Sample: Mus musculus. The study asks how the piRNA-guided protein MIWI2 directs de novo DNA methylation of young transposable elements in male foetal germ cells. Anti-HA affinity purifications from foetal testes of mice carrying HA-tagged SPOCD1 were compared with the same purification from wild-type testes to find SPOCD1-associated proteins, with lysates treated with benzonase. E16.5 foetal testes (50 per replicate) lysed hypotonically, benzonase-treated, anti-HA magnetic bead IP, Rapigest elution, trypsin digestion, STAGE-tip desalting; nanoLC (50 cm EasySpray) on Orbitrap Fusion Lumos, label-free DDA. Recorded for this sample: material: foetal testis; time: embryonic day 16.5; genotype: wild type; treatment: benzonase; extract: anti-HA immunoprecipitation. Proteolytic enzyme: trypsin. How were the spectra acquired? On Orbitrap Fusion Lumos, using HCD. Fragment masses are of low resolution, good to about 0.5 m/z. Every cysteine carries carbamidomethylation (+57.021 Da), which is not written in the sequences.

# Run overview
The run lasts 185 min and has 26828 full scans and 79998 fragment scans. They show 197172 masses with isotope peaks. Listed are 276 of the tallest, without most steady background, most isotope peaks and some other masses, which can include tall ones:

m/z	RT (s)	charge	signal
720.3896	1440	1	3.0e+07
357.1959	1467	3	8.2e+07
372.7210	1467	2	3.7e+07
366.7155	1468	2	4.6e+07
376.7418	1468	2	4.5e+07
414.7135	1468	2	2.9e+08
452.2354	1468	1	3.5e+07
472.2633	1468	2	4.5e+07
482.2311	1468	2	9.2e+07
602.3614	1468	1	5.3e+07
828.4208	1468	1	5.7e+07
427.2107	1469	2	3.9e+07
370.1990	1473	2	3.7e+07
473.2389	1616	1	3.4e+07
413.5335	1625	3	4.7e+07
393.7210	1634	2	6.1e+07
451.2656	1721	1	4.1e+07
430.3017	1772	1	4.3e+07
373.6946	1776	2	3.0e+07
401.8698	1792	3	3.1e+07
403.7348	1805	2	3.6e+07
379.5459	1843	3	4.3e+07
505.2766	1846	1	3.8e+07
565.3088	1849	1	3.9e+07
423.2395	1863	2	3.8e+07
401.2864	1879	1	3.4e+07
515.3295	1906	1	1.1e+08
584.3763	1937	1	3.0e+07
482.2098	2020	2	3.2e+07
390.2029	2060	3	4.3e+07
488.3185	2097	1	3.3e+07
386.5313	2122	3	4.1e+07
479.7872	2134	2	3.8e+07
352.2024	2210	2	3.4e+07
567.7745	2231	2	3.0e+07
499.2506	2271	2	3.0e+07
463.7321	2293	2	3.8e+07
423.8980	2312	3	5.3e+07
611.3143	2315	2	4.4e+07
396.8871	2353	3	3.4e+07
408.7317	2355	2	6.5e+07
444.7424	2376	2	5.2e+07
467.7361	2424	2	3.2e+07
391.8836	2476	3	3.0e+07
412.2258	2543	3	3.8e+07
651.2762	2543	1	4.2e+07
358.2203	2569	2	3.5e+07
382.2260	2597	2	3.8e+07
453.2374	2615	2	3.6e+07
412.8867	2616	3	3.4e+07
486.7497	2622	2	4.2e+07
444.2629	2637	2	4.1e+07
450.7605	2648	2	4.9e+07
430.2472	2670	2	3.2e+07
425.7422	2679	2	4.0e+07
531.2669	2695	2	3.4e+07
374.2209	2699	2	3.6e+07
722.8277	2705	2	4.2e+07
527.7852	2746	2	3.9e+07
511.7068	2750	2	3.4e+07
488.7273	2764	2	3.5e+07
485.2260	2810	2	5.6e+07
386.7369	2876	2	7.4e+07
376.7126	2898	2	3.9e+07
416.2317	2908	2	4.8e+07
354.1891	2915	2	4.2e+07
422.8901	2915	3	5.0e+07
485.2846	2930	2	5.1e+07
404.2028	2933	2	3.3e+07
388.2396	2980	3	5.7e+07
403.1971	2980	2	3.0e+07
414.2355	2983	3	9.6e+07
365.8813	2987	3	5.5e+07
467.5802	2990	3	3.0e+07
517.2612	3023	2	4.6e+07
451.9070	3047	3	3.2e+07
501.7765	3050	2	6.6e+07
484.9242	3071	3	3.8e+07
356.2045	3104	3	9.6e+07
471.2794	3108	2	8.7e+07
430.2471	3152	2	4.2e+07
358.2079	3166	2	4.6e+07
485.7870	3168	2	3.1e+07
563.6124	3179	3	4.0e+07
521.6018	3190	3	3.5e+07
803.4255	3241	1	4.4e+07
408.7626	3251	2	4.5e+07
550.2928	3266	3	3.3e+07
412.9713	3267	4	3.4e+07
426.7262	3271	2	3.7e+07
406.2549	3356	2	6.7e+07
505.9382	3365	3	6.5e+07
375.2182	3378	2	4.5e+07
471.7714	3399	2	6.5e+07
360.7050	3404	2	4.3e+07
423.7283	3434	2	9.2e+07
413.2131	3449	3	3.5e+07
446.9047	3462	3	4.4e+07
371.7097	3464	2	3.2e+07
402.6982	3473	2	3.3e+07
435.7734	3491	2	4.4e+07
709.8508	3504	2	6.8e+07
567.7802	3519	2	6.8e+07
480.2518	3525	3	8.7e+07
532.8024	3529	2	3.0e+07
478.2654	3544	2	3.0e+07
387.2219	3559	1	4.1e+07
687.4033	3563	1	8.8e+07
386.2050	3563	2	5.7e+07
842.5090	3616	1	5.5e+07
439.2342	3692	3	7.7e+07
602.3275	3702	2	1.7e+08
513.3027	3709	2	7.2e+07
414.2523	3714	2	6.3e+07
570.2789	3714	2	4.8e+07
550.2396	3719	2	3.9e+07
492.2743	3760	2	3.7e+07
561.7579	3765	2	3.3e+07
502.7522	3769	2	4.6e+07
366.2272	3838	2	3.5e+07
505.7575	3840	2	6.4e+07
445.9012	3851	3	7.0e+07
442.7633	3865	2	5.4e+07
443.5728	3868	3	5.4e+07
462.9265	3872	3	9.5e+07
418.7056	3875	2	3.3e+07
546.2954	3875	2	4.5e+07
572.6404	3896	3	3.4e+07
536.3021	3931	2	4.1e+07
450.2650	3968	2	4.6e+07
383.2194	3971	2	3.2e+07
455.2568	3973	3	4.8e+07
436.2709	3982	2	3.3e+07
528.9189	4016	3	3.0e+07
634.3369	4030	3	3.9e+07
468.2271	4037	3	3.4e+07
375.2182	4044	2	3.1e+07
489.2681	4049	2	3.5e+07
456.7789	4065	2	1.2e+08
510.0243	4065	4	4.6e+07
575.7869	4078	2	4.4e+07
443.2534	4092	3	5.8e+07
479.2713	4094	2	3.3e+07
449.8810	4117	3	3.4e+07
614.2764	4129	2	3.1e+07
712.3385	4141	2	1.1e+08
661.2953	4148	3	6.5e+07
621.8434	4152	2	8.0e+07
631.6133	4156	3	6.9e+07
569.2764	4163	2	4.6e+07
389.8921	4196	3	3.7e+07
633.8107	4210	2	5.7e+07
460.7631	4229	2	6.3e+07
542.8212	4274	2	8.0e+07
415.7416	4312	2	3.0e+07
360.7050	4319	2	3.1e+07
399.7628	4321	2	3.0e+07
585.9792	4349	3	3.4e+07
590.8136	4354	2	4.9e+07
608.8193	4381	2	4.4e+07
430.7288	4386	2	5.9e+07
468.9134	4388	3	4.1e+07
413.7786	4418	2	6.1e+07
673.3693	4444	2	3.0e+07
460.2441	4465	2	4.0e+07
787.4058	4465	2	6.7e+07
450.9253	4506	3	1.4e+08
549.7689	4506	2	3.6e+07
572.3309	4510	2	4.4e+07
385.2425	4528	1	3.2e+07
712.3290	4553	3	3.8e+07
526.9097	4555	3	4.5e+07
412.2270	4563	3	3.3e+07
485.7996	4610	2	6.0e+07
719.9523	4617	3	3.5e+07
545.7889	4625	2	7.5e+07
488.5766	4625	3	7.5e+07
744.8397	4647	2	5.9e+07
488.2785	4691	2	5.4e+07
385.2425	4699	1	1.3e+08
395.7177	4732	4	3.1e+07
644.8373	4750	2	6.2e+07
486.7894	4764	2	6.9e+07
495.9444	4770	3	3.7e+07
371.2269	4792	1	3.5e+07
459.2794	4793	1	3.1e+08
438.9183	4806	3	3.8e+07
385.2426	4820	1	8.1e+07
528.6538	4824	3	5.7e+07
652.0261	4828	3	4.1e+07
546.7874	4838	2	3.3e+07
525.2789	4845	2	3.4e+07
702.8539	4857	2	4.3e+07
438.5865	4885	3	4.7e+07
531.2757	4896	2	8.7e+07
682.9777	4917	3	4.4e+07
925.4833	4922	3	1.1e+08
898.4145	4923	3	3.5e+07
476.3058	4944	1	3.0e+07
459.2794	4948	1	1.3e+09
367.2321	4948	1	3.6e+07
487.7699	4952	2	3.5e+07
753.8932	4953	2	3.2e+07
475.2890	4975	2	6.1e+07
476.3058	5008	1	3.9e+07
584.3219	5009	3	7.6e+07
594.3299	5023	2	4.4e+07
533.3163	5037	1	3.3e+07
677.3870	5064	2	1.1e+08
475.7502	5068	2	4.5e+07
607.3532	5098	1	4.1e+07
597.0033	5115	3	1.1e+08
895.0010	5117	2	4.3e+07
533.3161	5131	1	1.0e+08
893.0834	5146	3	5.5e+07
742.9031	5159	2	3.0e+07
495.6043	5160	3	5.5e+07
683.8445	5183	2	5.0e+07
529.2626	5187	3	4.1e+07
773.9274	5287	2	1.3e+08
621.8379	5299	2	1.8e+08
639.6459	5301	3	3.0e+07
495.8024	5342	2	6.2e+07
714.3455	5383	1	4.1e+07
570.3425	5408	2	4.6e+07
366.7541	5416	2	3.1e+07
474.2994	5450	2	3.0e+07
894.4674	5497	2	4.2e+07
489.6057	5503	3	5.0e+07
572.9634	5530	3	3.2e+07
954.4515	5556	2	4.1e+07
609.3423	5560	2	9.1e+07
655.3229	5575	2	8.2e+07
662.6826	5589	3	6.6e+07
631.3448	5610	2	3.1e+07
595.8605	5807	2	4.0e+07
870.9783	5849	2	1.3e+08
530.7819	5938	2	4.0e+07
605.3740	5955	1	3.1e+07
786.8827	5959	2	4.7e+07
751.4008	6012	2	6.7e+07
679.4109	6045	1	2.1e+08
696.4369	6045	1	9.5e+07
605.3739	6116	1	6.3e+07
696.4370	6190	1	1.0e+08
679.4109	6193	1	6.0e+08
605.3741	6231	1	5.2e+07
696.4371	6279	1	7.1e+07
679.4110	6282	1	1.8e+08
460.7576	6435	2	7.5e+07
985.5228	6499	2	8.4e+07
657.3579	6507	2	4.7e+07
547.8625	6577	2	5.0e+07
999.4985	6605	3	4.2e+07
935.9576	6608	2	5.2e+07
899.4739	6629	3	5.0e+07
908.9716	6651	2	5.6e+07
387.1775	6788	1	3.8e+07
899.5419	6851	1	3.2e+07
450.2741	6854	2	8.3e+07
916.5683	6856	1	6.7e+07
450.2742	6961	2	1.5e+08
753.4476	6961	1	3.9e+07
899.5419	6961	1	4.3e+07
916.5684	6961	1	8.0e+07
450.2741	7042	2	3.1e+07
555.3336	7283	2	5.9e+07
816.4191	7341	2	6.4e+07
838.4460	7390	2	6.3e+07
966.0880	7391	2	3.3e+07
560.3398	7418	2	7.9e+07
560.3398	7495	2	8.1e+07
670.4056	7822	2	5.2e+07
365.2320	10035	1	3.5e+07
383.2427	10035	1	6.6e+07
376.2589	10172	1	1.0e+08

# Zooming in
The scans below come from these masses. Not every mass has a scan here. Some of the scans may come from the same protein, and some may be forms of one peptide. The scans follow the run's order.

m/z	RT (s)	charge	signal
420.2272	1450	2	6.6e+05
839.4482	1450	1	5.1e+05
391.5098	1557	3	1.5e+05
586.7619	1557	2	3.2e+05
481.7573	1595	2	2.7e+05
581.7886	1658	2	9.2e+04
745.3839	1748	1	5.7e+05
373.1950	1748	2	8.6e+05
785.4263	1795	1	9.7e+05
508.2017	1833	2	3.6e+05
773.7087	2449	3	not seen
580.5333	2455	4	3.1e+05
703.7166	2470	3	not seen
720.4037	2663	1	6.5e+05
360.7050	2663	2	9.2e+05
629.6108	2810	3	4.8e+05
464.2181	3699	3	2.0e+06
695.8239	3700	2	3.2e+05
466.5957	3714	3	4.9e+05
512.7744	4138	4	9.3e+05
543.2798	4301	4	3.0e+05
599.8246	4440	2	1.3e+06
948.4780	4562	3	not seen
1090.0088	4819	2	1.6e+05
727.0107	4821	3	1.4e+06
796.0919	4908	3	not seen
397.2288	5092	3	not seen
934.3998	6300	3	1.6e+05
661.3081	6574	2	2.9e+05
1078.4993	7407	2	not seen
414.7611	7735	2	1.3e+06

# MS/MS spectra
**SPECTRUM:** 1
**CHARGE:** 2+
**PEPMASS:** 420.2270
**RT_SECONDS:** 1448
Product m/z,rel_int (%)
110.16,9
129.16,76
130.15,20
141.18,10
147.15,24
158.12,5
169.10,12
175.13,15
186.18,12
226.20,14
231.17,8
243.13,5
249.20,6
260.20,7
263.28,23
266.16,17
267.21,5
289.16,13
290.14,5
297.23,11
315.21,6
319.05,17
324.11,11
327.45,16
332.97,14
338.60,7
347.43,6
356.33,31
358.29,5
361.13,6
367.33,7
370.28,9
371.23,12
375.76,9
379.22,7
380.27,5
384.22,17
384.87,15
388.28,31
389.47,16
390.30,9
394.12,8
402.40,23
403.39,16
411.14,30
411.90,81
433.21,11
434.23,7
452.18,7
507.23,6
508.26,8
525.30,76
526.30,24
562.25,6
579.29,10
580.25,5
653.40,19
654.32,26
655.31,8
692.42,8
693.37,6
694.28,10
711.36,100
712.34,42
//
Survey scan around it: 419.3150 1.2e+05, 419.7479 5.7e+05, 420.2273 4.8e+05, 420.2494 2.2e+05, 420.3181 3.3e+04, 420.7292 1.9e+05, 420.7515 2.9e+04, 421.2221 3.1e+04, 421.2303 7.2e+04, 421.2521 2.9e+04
Assignments: y1 +R = 175.13 | y2 +N = 289.16 | y3 +V = 388.28 | y4 +H = 525.30 | y4²⁺ = 263.28 | y5 +E = 654.32 | y6 +G = 711.36 | y6²⁺ = 356.33 | b2 +KG = 186.18 | b3 +E = 315.21 | b4 +H = 452.18 | y3-H2O = 370.28 | y3-NH3 = 371.23 | y4-NH3 = 508.26 | b2-NH3 = 169.10 | b3-H2O = 297.23 | precursor-H2O²⁺ = 411.14 | H immonium = 110.16 | y4+i = 526.30 | y5+i = 655.31 | y6+i = 712.34
Candidate peptides: {"KGEHVNR": "very strong, 99%"}

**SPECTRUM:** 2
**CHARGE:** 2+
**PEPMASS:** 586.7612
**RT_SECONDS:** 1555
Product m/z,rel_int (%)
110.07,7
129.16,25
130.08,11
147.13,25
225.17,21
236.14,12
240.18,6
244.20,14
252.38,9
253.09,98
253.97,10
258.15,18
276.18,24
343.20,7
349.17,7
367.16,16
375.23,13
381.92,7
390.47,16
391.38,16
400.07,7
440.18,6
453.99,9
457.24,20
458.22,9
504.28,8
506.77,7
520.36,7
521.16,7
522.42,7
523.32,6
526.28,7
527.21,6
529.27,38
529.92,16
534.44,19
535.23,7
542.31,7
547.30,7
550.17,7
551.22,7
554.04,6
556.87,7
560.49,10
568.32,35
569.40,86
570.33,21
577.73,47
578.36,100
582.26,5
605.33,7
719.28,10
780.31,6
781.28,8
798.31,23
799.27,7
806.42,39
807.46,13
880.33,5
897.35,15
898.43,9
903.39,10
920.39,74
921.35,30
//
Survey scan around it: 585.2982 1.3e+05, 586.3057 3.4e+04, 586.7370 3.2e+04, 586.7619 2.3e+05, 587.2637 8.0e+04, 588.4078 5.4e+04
Assignments: y1 +K = 147.13 | y2 +E = 276.18 | y3 +V = 375.23 | y4 +E = 504.28 | y5 +T = 605.33 | y6 +N = 719.28 | y7 +S = 806.42 | y8 +N = 920.39 | y9²⁺ +H = 529.27 | b2 +DH = 253.09 | b3 +N = 367.16 | b5 +SN = 568.32 | b7 +TE = 798.31 | b8 +V = 897.35 | y1-H2O = 129.16 | y2-H2O = 258.15 | y8-NH3 = 903.39 | b3-H2O = 349.17 | b5-H2O = 550.17 | b7-H2O = 780.31 | b7-NH3 = 781.28 | b8-NH3 = 880.33 | a2 = 225.17 | precursor-H2O²⁺ = 577.73 | H immonium = 110.07 | b7+i = 799.27 | y7+i = 807.46 | b8+i = 898.43 | y8+i = 921.35
Candidate peptides: {"DHNSNTEVEK": "very strong, 99%"}

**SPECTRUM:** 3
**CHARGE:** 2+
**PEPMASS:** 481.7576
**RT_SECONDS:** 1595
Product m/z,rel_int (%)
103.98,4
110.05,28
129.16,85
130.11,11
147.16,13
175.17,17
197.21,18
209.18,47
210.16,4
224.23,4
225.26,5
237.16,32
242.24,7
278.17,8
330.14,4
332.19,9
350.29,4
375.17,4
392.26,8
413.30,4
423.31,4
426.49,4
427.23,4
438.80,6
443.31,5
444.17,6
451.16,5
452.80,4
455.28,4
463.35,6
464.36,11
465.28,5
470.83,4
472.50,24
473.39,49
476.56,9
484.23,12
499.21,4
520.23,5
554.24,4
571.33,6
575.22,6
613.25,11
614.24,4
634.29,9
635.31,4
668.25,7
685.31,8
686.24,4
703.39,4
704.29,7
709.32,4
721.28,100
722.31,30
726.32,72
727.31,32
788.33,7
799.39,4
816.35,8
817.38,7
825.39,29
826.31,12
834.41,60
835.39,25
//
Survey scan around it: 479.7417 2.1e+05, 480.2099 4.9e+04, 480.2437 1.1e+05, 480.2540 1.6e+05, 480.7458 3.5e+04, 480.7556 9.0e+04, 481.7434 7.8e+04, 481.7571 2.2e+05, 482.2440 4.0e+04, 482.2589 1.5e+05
Assignments: y1 +K = 147.16 | y2 +M = 278.17 | y3 +N = 392.26 | y4 +Q = 520.23 | y5 +N = 634.29 | y6 +S = 721.28 | y7 +I = 834.41 | b2 +KI = 242.24 | b4 +SN = 443.31 | b5 +Q = 571.33 | b6 +N = 685.31 | y1-H2O = 129.16 | y3-NH3 = 375.17 | y6-H2O = 703.39 | y6-NH3 = 704.29 | b2-H2O = 224.23 | b2-NH3 = 225.26 | b5-NH3 = 554.24 | b6-NH3 = 668.25 | b7-NH3 = 799.39 | M immonium = 103.98 | y5+i = 635.31 | b6+i = 686.24 | y6+i = 722.31 | y7+i = 835.39
Candidate peptides: {"KISNQNMK": "very strong, 99%"}

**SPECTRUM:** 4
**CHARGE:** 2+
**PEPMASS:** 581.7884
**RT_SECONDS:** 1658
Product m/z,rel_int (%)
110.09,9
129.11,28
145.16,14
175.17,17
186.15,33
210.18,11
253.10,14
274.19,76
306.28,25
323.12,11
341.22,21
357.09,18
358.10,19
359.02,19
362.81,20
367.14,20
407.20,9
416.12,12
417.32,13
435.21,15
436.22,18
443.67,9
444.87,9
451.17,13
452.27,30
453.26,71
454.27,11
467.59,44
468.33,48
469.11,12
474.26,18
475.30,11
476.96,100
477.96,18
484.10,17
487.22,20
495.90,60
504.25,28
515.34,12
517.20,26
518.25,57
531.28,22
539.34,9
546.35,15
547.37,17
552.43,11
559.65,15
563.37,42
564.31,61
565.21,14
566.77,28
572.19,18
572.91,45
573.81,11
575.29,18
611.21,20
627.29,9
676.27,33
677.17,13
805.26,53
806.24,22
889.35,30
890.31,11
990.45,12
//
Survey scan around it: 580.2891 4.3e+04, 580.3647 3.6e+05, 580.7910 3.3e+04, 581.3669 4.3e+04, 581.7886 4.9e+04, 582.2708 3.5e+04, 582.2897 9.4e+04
Assignments: y1 +R = 175.17 | y2 +V = 274.19 | y4 +ED = 518.25 | y5 +G = 575.29 | y6 +T = 676.27 | y7 +E = 805.26 | y8²⁺ +K = 467.59 | y9 +G = 990.45 | y9²⁺ = 495.90 | y10²⁺ +A = 531.28 | b4 = 358.10 | b5 +E = 487.22 | b9 = 889.35 | b4-NH3 = 341.22 | b7-H2O = 627.29 | a2 = 145.16 | precursor-H2O²⁺ = 572.91 | y6+i = 677.17 | y7+i = 806.24 | b9+i = 890.31
Candidate peptides: {"TAGKETGEDVR": "very strong, 99%"}

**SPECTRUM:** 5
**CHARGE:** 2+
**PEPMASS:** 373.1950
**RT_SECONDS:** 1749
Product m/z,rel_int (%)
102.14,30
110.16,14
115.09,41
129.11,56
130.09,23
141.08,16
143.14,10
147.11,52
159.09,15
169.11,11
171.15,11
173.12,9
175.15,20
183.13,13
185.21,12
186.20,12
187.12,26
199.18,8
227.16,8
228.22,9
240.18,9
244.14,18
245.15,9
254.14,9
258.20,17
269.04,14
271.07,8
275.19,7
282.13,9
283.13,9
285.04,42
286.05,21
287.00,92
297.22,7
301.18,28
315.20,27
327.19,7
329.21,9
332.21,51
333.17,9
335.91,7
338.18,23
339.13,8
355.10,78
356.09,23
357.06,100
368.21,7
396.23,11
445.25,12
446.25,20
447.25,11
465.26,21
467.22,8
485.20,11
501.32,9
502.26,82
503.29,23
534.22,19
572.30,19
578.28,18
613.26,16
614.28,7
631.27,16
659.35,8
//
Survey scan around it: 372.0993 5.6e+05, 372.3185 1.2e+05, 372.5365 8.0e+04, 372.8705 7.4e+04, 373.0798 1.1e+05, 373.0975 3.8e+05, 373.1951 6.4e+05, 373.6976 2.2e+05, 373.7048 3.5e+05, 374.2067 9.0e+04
Assignments: y1 +K = 147.11 | y2 +Q = 275.19 | y3 +G = 332.21 | y4 +L = 445.25 | y5 +G = 502.26 | y6 +E = 631.27 | b2 +GG = 115.09 | b3 +E = 244.14 | b4 +G = 301.18 | y1-H2O = 129.11 | y2-NH3 = 258.20 | y3-NH3 = 315.20 | b4-H2O = 283.13 | b5-H2O = 396.23 | y5+i = 503.29
Candidate peptides: {"GGEGLGQK": "very strong, 99%"}

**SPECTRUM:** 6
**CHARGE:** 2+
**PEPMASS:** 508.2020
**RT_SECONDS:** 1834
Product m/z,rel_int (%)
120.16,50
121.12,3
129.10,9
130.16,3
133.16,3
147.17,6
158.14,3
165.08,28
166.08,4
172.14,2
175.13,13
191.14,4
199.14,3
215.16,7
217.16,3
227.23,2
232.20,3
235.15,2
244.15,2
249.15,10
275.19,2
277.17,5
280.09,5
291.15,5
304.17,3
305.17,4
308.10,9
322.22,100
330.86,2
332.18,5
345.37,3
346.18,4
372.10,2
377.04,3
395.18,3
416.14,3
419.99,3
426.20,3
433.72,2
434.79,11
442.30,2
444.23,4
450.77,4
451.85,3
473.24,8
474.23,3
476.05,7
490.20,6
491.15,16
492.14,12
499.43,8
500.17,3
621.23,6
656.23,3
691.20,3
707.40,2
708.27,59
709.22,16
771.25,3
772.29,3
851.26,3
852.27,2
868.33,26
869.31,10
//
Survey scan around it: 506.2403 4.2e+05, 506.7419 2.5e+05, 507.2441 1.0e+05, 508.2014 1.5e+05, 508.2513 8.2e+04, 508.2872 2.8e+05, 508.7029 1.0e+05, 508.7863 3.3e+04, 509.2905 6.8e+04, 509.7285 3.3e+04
Assignments: y1 +K = 147.17 | y2 +Q = 275.19 | y3 +G = 332.18 | y5 +EC = 621.23 | y6 +S = 708.27 | y7 +C = 868.33 | y7²⁺ = 434.79 | b2 +FC = 308.10 | b3 +S = 395.18 | b7 = 869.31 | y1-H2O = 129.10 | b3-H2O = 377.04 | a2 = 280.09 | a5 = 656.23 | precursor-H2O²⁺ = 499.43 | y6+i = 709.22
Candidate peptides: {"FCSECGQK": "very strong, 99%"}

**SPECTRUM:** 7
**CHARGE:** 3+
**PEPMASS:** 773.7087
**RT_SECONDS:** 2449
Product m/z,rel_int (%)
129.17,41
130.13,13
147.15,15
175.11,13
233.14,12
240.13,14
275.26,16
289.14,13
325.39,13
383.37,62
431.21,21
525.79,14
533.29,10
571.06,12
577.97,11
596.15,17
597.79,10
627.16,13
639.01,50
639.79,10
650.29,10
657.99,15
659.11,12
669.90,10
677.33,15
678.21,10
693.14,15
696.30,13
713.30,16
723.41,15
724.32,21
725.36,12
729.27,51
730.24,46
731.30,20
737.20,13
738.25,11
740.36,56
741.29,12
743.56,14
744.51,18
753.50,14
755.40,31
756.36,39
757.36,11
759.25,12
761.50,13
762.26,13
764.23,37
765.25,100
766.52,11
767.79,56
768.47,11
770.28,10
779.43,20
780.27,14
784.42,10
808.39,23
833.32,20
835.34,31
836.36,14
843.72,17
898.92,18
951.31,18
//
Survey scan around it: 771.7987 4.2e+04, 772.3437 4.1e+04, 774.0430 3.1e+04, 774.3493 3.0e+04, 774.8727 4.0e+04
Assignments: y1 +K = 147.15 | y6²⁺ = 325.39 | y8 +GE = 835.34 | y12²⁺ = 639.01 | y15²⁺ +APL = 779.43 | y16²⁺ +K = 843.72 | y18²⁺ +SQ = 951.31 | b2 +MT = 233.14 | b7 = 762.26 | b8 +A = 833.32 | b11²⁺ +PLP = 571.06 | y1-H2O = 129.17 | precursor-H2O³⁺ = 767.79 | y8+i = 836.36
Candidate peptides: {"MTDASQKAPLPESKGETSGQEK": "very strong, 99%"}

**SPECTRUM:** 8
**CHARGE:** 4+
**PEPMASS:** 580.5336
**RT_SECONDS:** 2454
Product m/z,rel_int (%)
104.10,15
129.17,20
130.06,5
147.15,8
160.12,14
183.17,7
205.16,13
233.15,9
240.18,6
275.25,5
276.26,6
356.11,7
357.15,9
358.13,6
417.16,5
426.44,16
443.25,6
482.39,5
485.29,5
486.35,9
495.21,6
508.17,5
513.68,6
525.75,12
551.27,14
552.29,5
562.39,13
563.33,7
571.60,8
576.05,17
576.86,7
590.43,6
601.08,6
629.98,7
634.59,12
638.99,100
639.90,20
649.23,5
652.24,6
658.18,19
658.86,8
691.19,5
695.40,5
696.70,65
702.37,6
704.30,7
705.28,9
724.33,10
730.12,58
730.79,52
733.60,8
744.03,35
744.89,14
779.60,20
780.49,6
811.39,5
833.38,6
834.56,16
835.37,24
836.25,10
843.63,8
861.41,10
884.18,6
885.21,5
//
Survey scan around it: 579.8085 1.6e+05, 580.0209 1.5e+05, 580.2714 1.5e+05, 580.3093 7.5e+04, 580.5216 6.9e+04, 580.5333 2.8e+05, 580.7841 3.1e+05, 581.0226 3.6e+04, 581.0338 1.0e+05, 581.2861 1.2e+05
Same neutral mass as scan 7, at another charge and at about the same time. Shared peaks include scan 7's b2, b8, y1, y8, y12²⁺, y15²⁺ and y16²⁺.
Assignments: y1 +K = 147.15 | y2 +E = 276.26 | y6 = 649.23 | y8 +GE = 835.37 | y10²⁺ +SK = 525.75 | y11²⁺ +E = 590.43 | y12²⁺ +P = 638.99 | y12³⁺ = 426.44 | y13²⁺ +L = 695.40 | y14²⁺ +P = 744.03 | y15²⁺ +A = 779.60 | y16²⁺ +K = 843.63 | y19³⁺ +ASQ = 658.18 | y20³⁺ +D = 696.70 | y21³⁺ +T = 730.12 | b2 +MT = 233.15 | b8 = 833.38 | y1-H2O = 129.17 | y4-H2O = 443.25 | y16-H2O²⁺ = 834.56 | a2 = 205.16 | precursor-H2O⁴⁺ = 576.05 | M immonium = 104.10
Candidate peptides: {"MTDASQKAPLPESKGETSGQEK": "very strong, 99%"}

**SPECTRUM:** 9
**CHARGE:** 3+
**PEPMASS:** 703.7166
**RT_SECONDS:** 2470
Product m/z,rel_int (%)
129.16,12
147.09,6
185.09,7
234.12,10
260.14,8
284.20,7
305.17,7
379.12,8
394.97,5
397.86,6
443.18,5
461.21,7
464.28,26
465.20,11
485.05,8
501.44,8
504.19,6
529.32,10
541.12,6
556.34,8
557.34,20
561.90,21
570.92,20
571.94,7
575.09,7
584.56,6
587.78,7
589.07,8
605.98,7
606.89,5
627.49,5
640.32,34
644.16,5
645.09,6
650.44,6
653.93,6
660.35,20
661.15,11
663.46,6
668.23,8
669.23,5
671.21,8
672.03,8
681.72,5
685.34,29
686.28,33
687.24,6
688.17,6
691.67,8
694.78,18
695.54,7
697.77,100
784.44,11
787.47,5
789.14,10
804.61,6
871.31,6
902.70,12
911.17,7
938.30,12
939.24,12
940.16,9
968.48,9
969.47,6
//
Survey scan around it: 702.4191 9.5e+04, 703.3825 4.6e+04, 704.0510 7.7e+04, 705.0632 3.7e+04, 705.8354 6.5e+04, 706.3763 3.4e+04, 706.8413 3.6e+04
Assignments: y1 +K = 147.09 | y2 +S = 234.12 | y3 +A = 305.17 | y5 +PV = 501.44 | y8 +PVS = 784.44 | y10 +PS = 968.48 | y10²⁺ = 485.05 | y15²⁺ = 789.14 | y17²⁺ +ED = 911.17 | b7 = 787.47 | b10²⁺ +KPK = 570.92 | b15²⁺ = 804.61 | b17²⁺ +PV = 902.70 | b18²⁺ +A = 938.30 | y1-H2O = 129.16 | b10-H2O²⁺ = 561.90 | a3 = 260.14 | precursor-H2O³⁺ = 697.77 | y10+i = 969.47
Candidate peptides: {"ETGEDVRKPKPSPVSPVASK picked at isotope +1": "very strong, 99%"}

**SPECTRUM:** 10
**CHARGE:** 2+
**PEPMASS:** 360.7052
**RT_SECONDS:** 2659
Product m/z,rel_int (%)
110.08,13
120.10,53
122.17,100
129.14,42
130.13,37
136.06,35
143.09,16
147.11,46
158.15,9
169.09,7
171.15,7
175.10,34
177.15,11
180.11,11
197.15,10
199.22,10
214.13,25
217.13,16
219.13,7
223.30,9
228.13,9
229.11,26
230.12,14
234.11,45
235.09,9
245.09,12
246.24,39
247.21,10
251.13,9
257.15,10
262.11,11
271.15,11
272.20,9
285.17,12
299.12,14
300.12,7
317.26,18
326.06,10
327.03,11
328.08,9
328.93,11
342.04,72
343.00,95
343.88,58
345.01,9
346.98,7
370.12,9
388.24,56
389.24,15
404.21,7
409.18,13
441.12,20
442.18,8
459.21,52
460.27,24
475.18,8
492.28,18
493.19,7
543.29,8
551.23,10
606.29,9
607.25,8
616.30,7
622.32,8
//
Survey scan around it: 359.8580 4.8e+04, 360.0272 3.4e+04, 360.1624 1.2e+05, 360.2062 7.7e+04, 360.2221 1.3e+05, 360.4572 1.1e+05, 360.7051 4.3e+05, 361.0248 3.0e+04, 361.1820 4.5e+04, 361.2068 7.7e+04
Assignments: y1 +K = 147.11 | y2 +V = 246.24 | y3 +A = 317.26 | y4 +A = 388.24 | y5 +A = 459.21 | y6 +F = 606.29 | b2 +NF = 262.11 | b4 +AA = 404.21 | b5 +A = 475.18 | y1-H2O = 129.14 | y2-H2O = 228.13 | y2-NH3 = 229.11 | b2-NH3 = 245.09 | a2 = 234.11 | F immonium = 120.10 | y4+i = 389.24
Candidate peptides: {"NFAAAVK": "very strong, 99%"}

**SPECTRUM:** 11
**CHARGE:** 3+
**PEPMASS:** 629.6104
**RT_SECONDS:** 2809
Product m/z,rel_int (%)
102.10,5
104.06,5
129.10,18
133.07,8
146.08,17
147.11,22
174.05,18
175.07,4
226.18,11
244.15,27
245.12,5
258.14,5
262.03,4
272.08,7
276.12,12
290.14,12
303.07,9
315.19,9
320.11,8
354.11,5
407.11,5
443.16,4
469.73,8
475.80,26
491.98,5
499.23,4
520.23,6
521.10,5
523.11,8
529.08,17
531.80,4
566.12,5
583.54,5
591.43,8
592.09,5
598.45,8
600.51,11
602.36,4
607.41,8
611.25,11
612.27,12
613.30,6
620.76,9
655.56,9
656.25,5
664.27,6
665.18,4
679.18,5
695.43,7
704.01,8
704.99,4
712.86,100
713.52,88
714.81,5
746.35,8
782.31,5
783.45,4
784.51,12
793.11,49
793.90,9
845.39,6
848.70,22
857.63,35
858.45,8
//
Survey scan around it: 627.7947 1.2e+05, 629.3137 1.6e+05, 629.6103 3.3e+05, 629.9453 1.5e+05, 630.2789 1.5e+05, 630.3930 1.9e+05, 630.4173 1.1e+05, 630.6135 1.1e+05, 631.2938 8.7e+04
Assignments: y1 +K = 147.11 | y2 +P = 244.15 | y3 +A = 315.19 | y7 = 746.35 | y8 +V = 845.39 | y9²⁺ +H = 491.98 | y10²⁺ +G = 520.23 | y11²⁺ +C = 600.51 | y12²⁺ +Q = 664.27 | y13²⁺ +P = 712.86 | y13³⁺ = 475.80 | y14²⁺ +C = 793.11 | y14³⁺ = 529.08 | y15²⁺ +E = 857.63 | b1 +[Acetyl]-M = 174.05 | b2 +E = 303.07 | y1-H2O = 129.10 | y2-H2O = 226.18 | y12-H2O²⁺ = 655.56 | a1 = 146.08 | M immonium = 104.06
Candidate peptides: {"[Acetyl]-MECPQCGHVSSEKAPK": "very strong, 99%"}

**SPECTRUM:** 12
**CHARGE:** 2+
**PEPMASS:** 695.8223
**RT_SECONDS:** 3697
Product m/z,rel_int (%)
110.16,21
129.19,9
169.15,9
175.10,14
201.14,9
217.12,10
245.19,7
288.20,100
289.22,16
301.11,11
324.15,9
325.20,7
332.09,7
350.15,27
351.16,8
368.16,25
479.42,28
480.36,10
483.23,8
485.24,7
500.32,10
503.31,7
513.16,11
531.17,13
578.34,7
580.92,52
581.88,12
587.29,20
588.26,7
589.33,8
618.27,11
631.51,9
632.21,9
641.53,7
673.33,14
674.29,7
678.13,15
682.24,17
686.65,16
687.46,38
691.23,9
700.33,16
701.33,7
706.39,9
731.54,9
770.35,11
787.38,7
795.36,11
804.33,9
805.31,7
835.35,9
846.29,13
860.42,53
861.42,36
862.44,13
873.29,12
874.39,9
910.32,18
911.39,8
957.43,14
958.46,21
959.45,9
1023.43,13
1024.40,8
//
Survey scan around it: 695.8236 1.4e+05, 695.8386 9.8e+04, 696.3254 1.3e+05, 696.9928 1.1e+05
Assignments: y1 +R = 175.10 | y2 +I = 288.20 | y4 +PD = 500.32 | y5 +S = 587.29 | y6 +L = 700.33 | y7 +C = 860.42 | y8 +Y = 1023.43 | y9²⁺ +H = 580.92 | y10²⁺ +T = 631.51 | b3 +ETH = 368.16 | b4 +Y = 531.17 | b5 +C = 691.23 | b6 +L = 804.33 | y4-NH3 = 483.23 | b3-H2O = 350.15 | b4-H2O = 513.16 | b6-NH3 = 787.38 | b7-H2O = 873.29 | H immonium = 110.16 | b3-H2O+i = 351.16 | y5+i = 588.26 | y6+i = 701.33 | y7+i = 861.42 | y8+i = 1024.40
Candidate peptides: {"ETHYCLSPDIR": "very strong, 99%"}

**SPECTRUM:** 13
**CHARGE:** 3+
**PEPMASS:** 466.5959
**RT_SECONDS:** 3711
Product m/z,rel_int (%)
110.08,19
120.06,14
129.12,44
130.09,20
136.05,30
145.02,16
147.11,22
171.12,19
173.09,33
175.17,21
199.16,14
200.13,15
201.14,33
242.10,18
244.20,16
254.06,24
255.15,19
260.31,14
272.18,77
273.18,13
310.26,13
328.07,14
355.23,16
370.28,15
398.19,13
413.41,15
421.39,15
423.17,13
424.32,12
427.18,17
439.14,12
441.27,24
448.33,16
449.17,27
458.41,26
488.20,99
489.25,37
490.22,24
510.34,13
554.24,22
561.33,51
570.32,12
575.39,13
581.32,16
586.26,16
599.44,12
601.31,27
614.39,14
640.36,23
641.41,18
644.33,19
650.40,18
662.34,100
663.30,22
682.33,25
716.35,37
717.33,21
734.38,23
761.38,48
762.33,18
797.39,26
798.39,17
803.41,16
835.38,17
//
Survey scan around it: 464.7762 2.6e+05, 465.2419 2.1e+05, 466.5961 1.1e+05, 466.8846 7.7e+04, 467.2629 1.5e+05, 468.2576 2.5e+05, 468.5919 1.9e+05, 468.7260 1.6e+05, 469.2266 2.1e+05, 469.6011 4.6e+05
Assignments: y1 +R = 175.17 | y2 +P = 272.18 | y3²⁺ +E = 201.14 | y4 +S = 488.20 | y5 +I = 601.31 | y6 +D = 716.35 | b2 +AK = 200.13 | b4 +QL = 441.27 | b5 +L = 554.24 | b6 +Q = 682.33 | b7 +D = 797.39 | y7²⁺ or b4-H2O = 423.17 | y4+i = 489.25 | y6+i = 717.33 | b7+i = 798.39
Candidate peptides: {"AKQLLQDISEPR": "very strong, 99%"}

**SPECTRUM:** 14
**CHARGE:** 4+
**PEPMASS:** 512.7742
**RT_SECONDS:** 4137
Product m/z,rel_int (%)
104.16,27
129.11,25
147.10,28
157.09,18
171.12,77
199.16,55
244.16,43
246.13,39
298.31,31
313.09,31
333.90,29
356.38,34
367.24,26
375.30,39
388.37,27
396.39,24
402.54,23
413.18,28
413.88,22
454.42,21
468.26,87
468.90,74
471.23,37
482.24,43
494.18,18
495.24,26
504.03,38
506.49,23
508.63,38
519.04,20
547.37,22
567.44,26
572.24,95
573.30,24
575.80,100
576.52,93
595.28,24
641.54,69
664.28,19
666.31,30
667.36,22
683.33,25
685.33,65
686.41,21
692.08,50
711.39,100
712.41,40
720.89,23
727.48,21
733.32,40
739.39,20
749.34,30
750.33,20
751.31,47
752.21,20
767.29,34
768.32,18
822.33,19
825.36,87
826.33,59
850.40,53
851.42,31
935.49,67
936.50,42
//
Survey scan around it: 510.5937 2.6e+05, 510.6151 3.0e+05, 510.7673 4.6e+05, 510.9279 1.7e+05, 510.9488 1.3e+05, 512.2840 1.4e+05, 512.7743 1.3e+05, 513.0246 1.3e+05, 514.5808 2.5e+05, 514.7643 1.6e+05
Assignments: y1 +K = 147.10 | y2 +P = 244.16 | y4 +PL = 454.42 | y6 +ER = 739.39 | y8 +PV = 935.49 | y9²⁺ +T = 519.04 | y10²⁺ +G = 547.37 | y11²⁺ +G = 575.80 | y12²⁺ +M = 641.54 | y13²⁺ +T = 692.08 | y14²⁺ +A = 727.48 | b4 = 482.24 | b5 +L = 595.28 | b5²⁺ = 298.31 | b6 +A = 666.31 | b6²⁺ = 333.90 | b7 +T = 767.29 | y1-H2O = 129.11 | a2 = 246.13 | precursor-H2O⁴⁺ = 508.63 | M immonium = 104.16 | b7+i = 768.32 | y8+i = 936.50
Candidate peptides: {"CLAHLATMGGTPVERPLPK": "very strong, 99%"}

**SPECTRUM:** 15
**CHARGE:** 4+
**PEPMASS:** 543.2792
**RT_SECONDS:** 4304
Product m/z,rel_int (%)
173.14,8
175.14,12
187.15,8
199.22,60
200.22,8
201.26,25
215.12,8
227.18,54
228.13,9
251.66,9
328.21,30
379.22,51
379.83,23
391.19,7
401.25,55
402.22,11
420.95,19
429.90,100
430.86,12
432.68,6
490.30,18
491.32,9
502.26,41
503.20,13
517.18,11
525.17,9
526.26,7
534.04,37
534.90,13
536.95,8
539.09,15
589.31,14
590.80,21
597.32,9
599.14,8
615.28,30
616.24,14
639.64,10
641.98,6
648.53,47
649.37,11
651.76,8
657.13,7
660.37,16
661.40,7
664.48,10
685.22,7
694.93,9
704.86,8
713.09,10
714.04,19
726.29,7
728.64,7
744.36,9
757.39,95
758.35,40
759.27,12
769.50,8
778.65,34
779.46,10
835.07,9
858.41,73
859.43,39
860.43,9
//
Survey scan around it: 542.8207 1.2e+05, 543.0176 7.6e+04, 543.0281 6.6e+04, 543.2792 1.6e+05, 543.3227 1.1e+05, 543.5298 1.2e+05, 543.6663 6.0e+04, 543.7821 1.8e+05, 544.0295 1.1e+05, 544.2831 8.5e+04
Assignments: y1 +R = 175.14 | y3 +PE = 401.25 | y4 +T = 502.26 | y4²⁺ = 251.66 | y5 +L = 615.28 | y6 +E = 744.36 | b4 = 517.18 | b11²⁺ = 648.53 | b11³⁺ = 432.68 | b12²⁺ +M = 714.04 | b13²⁺ +E = 778.65 | b14²⁺ +L = 835.07 | y6-H2O = 726.29 | b12-H2O²⁺ = 704.86 | b13-H2O²⁺ = 769.50 | a2 = 173.14 | b2 or y3²⁺ = 201.26 | b10²⁺ or b15³⁺ = 590.80 | b5-NH3 or y5-H2O = 597.32 | precursor-H2O⁴⁺ = 539.09 | y3+i = 402.22 | y4+i = 503.20 | y5+i = 616.24
Candidate peptides: {"VTCRPPKEVIDMELTPER": "very strong, 99%"}

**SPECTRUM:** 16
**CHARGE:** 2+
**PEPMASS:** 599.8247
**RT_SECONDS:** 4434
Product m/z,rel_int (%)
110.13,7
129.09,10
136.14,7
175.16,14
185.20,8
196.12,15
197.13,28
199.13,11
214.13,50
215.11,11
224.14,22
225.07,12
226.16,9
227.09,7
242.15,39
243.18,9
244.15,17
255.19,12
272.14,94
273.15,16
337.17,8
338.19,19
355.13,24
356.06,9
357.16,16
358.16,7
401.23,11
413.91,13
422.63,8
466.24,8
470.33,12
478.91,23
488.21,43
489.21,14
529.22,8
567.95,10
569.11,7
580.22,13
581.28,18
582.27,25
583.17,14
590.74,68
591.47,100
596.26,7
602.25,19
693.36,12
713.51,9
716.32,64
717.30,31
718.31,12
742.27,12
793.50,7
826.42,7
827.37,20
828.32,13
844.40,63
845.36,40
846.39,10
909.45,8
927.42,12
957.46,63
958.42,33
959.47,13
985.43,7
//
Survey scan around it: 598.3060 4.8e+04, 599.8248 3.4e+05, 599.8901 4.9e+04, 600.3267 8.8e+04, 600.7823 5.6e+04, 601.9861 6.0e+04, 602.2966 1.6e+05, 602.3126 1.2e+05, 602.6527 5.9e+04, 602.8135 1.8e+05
Against scan 13, this peptide measures about 199.13 Da lighter. Recurring here: scan 13's y1, y2, y4 and y6. Shifted by that mass: scan 13's b4 to 242.15 (b2 here), b5 to 355.13 (b3 here).
Assignments: y1 +R = 175.16 | y2 +P = 272.14 | y3 +E = 401.23 | y4 +S = 488.21 | y6 +DI = 716.32 | y7 +Q = 844.40 | y7²⁺ = 422.63 | y8 +L = 957.46 | b2 +QL = 242.15 | b3 +L = 355.13 | b8 = 927.42 | y7-H2O = 826.42 | y7-NH3 = 827.37 | b2-H2O = 224.14 | b3-H2O = 337.17 | b3-NH3 = 338.19 | b4-NH3 = 466.24 | b5-H2O = 580.22 | b5-NH3 = 581.28 | b6-H2O = 693.36 | b8-H2O = 909.45 | a2 = 214.13 | precursor-H2O²⁺ = 590.74 | y4+i = 489.21 | y6+i = 717.30 | y7-NH3+i = 828.32 | y7+i = 845.36 | y8+i = 958.42
Candidate peptides: {"QLLQDISEPR": "very strong, 99%"}

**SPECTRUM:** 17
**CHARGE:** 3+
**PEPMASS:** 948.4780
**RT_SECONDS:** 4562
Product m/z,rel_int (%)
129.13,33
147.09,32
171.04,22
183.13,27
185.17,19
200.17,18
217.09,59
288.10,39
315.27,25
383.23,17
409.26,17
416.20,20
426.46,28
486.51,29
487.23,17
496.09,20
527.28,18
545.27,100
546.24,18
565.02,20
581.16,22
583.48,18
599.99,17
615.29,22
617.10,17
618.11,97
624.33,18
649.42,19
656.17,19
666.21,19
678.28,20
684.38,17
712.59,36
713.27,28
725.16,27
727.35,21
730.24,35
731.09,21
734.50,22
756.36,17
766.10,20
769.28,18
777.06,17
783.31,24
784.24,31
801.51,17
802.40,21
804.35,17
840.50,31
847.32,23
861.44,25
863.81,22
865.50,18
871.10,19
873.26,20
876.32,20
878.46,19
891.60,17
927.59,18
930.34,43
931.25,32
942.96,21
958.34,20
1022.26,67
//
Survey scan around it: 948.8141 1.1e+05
Assignments: y1 +K = 147.09 | y5 = 545.27 | y8 +TSK = 861.44 | y17²⁺ = 930.34 | y19²⁺ +PS = 1022.26 | b2 +TD = 217.09 | b3 +A = 288.10 | b4 +Q = 416.20 | b7 +SNL = 730.24 | b17²⁺ = 878.46 | y1-H2O = 129.13 | y5-H2O = 527.28 | b7-NH3 = 713.27 | b8-H2O = 783.31 | y5+i = 546.24 | b7+i = 731.09
Candidate peptides: {"TDAQSNLAPSDLAEVKDLNTSKPSVDK": "strong, 90%"}

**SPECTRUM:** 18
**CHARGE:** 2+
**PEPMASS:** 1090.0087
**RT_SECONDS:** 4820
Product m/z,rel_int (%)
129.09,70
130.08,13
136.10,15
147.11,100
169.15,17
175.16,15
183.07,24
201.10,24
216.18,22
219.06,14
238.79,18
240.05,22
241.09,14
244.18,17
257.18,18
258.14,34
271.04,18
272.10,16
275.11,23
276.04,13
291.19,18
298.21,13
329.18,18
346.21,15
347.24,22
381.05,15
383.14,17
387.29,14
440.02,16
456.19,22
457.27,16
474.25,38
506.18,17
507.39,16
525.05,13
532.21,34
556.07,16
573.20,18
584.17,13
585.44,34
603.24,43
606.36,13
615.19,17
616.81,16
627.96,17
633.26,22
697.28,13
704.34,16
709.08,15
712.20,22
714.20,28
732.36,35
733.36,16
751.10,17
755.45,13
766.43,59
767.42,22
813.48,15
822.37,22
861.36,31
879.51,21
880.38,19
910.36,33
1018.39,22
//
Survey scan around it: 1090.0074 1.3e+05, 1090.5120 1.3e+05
Assignments: y1 +K = 147.11 | y2 +Q = 275.11 | y3 +A = 346.21 | y4 +Q = 474.25 | y5 +E = 603.24 | y6 +Y = 766.43 | y7 +I = 879.51 | b6 = 532.21 | b7 +T = 633.26 | b8 +V = 732.36 | b9 +E = 861.36 | y1-H2O = 129.09 | y2-H2O = 257.18 | y2-NH3 = 258.14 | y3-NH3 = 329.18 | b4-H2O = 271.04 | b7-H2O = 615.19 | a8 = 704.34 | Y immonium = 136.10 | b8+i = 733.36 | y6+i = 767.42
Candidate peptides: {"GGSSKDTVEYEFIYEQAQK": "very strong, 99%"}

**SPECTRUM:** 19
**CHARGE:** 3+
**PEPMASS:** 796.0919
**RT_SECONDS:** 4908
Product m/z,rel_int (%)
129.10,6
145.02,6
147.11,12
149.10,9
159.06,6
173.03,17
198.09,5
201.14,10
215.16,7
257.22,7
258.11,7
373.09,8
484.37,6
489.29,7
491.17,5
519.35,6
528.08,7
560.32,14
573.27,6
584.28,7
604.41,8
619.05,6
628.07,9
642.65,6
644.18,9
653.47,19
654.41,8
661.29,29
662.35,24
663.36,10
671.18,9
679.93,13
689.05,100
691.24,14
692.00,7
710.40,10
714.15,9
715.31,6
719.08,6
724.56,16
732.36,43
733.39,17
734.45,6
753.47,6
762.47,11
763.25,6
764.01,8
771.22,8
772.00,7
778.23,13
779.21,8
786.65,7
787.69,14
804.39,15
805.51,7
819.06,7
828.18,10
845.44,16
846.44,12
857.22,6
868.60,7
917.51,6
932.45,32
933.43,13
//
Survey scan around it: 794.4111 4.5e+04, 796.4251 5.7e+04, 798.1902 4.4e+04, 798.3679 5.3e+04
Assignments: y4 = 489.29 | y5 +A = 560.32 | y6 +T = 661.29 | y7 +A = 732.36 | y8 +L = 845.44 | y9 +S = 932.45 | b2 +TV = 201.14 | b11²⁺ = 584.28 | b12²⁺ +S = 628.07 | b16²⁺ = 828.18 | a2 = 173.03 | b13²⁺ or b20³⁺ = 671.18 | b15-H2O²⁺ or y22³⁺ = 762.47 | y7+i = 733.39 | y9+i = 933.43
Candidate peptides: {"TVKESHGSVELSSLSLATAINSR": "very strong, 99%"}

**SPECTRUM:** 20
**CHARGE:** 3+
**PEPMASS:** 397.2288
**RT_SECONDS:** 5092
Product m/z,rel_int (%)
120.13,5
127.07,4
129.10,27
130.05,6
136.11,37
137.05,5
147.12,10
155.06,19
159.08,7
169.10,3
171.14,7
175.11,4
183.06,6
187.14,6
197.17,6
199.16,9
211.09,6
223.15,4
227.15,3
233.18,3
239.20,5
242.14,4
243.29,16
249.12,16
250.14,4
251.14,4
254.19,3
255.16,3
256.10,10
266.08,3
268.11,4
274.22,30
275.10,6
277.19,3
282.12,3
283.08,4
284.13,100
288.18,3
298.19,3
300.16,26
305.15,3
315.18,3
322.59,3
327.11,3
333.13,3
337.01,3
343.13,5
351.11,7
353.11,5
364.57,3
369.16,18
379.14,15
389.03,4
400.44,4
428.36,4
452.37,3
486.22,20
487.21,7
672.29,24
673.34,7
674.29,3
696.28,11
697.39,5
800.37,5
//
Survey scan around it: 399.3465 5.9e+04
Assignments: y1 +R = 175.11 | y2 +V = 274.22 | y3 +D = 389.03 | y4 +P = 486.22 | y5 +W = 672.29 | y6 +K = 800.37 | b2 +YL = 277.19 | y2-H2O = 256.10 | a2 = 249.12 | Y immonium = 136.11 | W immonium = 159.08 | y4+i = 487.21 | y5+i = 673.34
Candidate peptides: {"YLLKWPDVR": "very strong, 99%"}

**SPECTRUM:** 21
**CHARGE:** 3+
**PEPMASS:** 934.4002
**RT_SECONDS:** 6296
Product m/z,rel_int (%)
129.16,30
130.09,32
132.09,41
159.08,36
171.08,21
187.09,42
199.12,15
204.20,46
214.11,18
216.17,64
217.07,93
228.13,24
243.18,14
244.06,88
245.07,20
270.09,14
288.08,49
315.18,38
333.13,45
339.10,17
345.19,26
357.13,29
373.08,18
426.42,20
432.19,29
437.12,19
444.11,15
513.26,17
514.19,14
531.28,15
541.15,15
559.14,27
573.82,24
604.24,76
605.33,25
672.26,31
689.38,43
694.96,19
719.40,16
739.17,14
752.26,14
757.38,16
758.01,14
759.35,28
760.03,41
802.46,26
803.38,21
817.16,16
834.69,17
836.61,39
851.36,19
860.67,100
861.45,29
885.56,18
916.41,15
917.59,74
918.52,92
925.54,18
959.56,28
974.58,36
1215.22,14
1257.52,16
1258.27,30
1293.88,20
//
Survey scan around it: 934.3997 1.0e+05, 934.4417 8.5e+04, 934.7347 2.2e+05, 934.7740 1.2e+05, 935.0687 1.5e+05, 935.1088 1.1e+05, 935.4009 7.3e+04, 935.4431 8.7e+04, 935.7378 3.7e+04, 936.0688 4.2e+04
Assignments: y2 +GK = 204.20 | y3 +E = 333.13 | y4 +V = 432.19 | y7 +GSL = 689.38 | y8 +L = 802.46 | y9 +D = 917.59 | y15²⁺ = 836.61 | b2 +GW = 244.06 | b3 +T = 345.19 | b5 +DA = 531.28 | b12²⁺ = 760.03 | y1-H2O = 129.16 | y1-NH3 = 130.09 | y2-NH3 = 187.09 | y3-H2O = 315.18 | b5-H2O = 513.26 | a2 = 216.17 | W immonium = 159.08
Candidate peptides: {"GWTDACEM[Oxidation]YCTQDLHDLGSLVEGK": "strong, 90%"}

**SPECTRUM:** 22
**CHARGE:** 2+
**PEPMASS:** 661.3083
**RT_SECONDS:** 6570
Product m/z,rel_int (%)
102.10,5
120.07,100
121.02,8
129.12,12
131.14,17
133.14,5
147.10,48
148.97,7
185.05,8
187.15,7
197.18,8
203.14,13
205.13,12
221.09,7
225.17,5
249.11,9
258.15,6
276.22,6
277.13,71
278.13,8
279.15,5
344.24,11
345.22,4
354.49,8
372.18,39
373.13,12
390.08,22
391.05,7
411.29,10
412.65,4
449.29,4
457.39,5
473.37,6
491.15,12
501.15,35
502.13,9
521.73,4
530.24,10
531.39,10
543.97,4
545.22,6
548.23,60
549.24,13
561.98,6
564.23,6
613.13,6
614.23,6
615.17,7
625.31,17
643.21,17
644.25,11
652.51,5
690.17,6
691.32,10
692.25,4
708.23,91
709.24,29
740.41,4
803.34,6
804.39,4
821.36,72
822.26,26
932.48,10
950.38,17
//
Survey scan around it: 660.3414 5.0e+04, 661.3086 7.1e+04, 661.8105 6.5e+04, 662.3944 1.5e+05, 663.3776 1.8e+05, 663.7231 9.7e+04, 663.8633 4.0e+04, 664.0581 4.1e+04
Assignments: y1 +K = 147.10 | y2 +E = 276.22 | y3 +N = 390.08 | y4 +T = 491.15 | y5 +G = 548.23 | y6 +C = 708.23 | y7 +L = 821.36 | y7²⁺ = 411.29 | y8 +E = 950.38 | b2 +[Gln->pyro-Glu]-QL = 225.17 | b3 +F = 372.18 | b4 +E = 501.15 | b5 +L = 614.23 | b8 +CGT = 932.48 | y1-H2O = 129.12 | y2-H2O = 258.15 | y5-H2O = 530.24 | y6-H2O = 690.17 | y6-NH3 = 691.32 | a2 = 197.18 | a3 = 344.24 | F immonium = 120.07 | y3+i = 391.05 | b4+i = 502.13 | y6-NH3+i = 692.25 | y6+i = 709.24 | y7+i = 822.26
Candidate peptides: {"[Gln->pyro-Glu]-QLFELCGTNEK": "very strong, 99%"}

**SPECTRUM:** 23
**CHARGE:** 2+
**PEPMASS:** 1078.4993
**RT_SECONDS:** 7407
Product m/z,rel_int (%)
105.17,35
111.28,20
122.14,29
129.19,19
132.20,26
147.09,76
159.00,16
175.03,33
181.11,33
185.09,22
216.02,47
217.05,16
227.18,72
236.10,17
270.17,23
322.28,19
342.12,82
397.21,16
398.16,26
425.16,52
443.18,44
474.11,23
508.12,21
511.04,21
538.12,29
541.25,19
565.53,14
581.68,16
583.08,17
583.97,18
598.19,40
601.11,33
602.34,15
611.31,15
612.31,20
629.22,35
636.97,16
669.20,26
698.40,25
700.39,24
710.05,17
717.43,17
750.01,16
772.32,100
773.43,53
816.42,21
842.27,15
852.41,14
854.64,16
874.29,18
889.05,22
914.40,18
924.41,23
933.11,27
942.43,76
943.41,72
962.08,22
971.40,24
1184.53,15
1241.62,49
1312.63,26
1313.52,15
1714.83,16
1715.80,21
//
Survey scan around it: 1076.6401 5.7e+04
Assignments: y1 +R = 175.03 | y2 +F = 322.28 | y4 +SE = 538.12 | y6 +SF = 772.32 | y8 +GI = 942.43 | y10 +LE = 1184.53 | y11 +G = 1241.62 | y12 +A = 1312.63 | y13²⁺ +W = 750.01 | y15 +DT = 1714.83 | y17²⁺ +PE = 971.40 | b2 +SQ = 216.02 | y8-H2O = 924.41 | y10-H2O²⁺ = 583.97 | y11-H2O²⁺ = 612.31 | y17-H2O²⁺ = 962.08 | b4-NH3 = 425.16 | W immonium = 159.00 | y6+i = 773.43 | y12+i = 1313.52 | y15+i = 1715.80
Candidate peptides: {"SQPEDTWAGLEGISFSEFR": "very strong, 99%"}

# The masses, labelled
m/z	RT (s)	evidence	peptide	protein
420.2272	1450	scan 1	KGEHVNR	Rnf213
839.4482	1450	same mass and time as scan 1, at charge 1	KGEHVNR	Rnf213
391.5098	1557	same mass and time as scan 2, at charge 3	DHNSNTEVEK	Rnf213
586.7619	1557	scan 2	DHNSNTEVEK	Rnf213
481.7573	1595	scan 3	KISNQNMK	Rnf213
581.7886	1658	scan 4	TAGKETGEDVR	Rnf213
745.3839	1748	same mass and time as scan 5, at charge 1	GGEGLGQK	Rnf213
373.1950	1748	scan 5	GGEGLGQK	Rnf213
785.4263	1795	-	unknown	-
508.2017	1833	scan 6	FCSECGQK	Rnf213
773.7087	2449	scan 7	MTDASQKAPLPESKGETSGQEK	Rnf213
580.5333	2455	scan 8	MTDASQKAPLPESKGETSGQEK	Rnf213
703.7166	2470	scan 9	ETGEDVRKPKPSPVSPVASK picked at isotope +1	Rnf213
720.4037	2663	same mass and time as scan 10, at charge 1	NFAAAVK	Rnf213
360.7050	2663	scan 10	NFAAAVK	Rnf213
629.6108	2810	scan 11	[Acetyl]-MECPQCGHVSSEKAPK	Rnf213
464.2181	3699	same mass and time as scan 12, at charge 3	ETHYCLSPDIR	Rnf213
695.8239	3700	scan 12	ETHYCLSPDIR	Rnf213
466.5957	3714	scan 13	AKQLLQDISEPR	Rnf213
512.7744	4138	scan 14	CLAHLATMGGTPVERPLPK	Rnf213
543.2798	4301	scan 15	VTCRPPKEVIDMELTPER	Rnf213
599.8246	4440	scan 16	QLLQDISEPR	Rnf213
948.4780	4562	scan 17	TDAQSNLAPSDLAEVKDLNTSKPSVDK	Rnf213
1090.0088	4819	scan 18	GGSSKDTVEYEFIYEQAQK	Rnf213
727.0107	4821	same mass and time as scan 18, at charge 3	GGSSKDTVEYEFIYEQAQK	Rnf213
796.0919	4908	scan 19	TVKESHGSVELSSLSLATAINSR	Rnf213
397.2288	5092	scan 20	YLLKWPDVR	Rnf213
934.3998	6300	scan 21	GWTDACEM[Oxidation]YCTQDLHDLGSLVEGK	Rnf213
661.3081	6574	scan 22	[Gln->pyro-Glu]-QLFELCGTNEK	Rnf213
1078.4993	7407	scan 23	SQPEDTWAGLEGISFSEFR	Rnf213
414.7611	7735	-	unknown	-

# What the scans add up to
- Scans 1, 2, 3, 4, 5, 6, 7, 8, 9, 10, 11, 12, 13, 14, 15, 16, 17, 18, 19, 20, 21, 22 and 23: 22 peptides of E3 ubiquitin-protein ligase RNF213 (Rnf213, E9Q555). These scans cover residues 1-24, 176-202, 221-242, 256-279, 317-323, 373-404, 425-450, 686-704, 777-784, 1027-1046, 1184-1194, 1366-1377, 1484-1506, 1563-1572, 1767-1785 and 2091-2108 of its 5148 residues.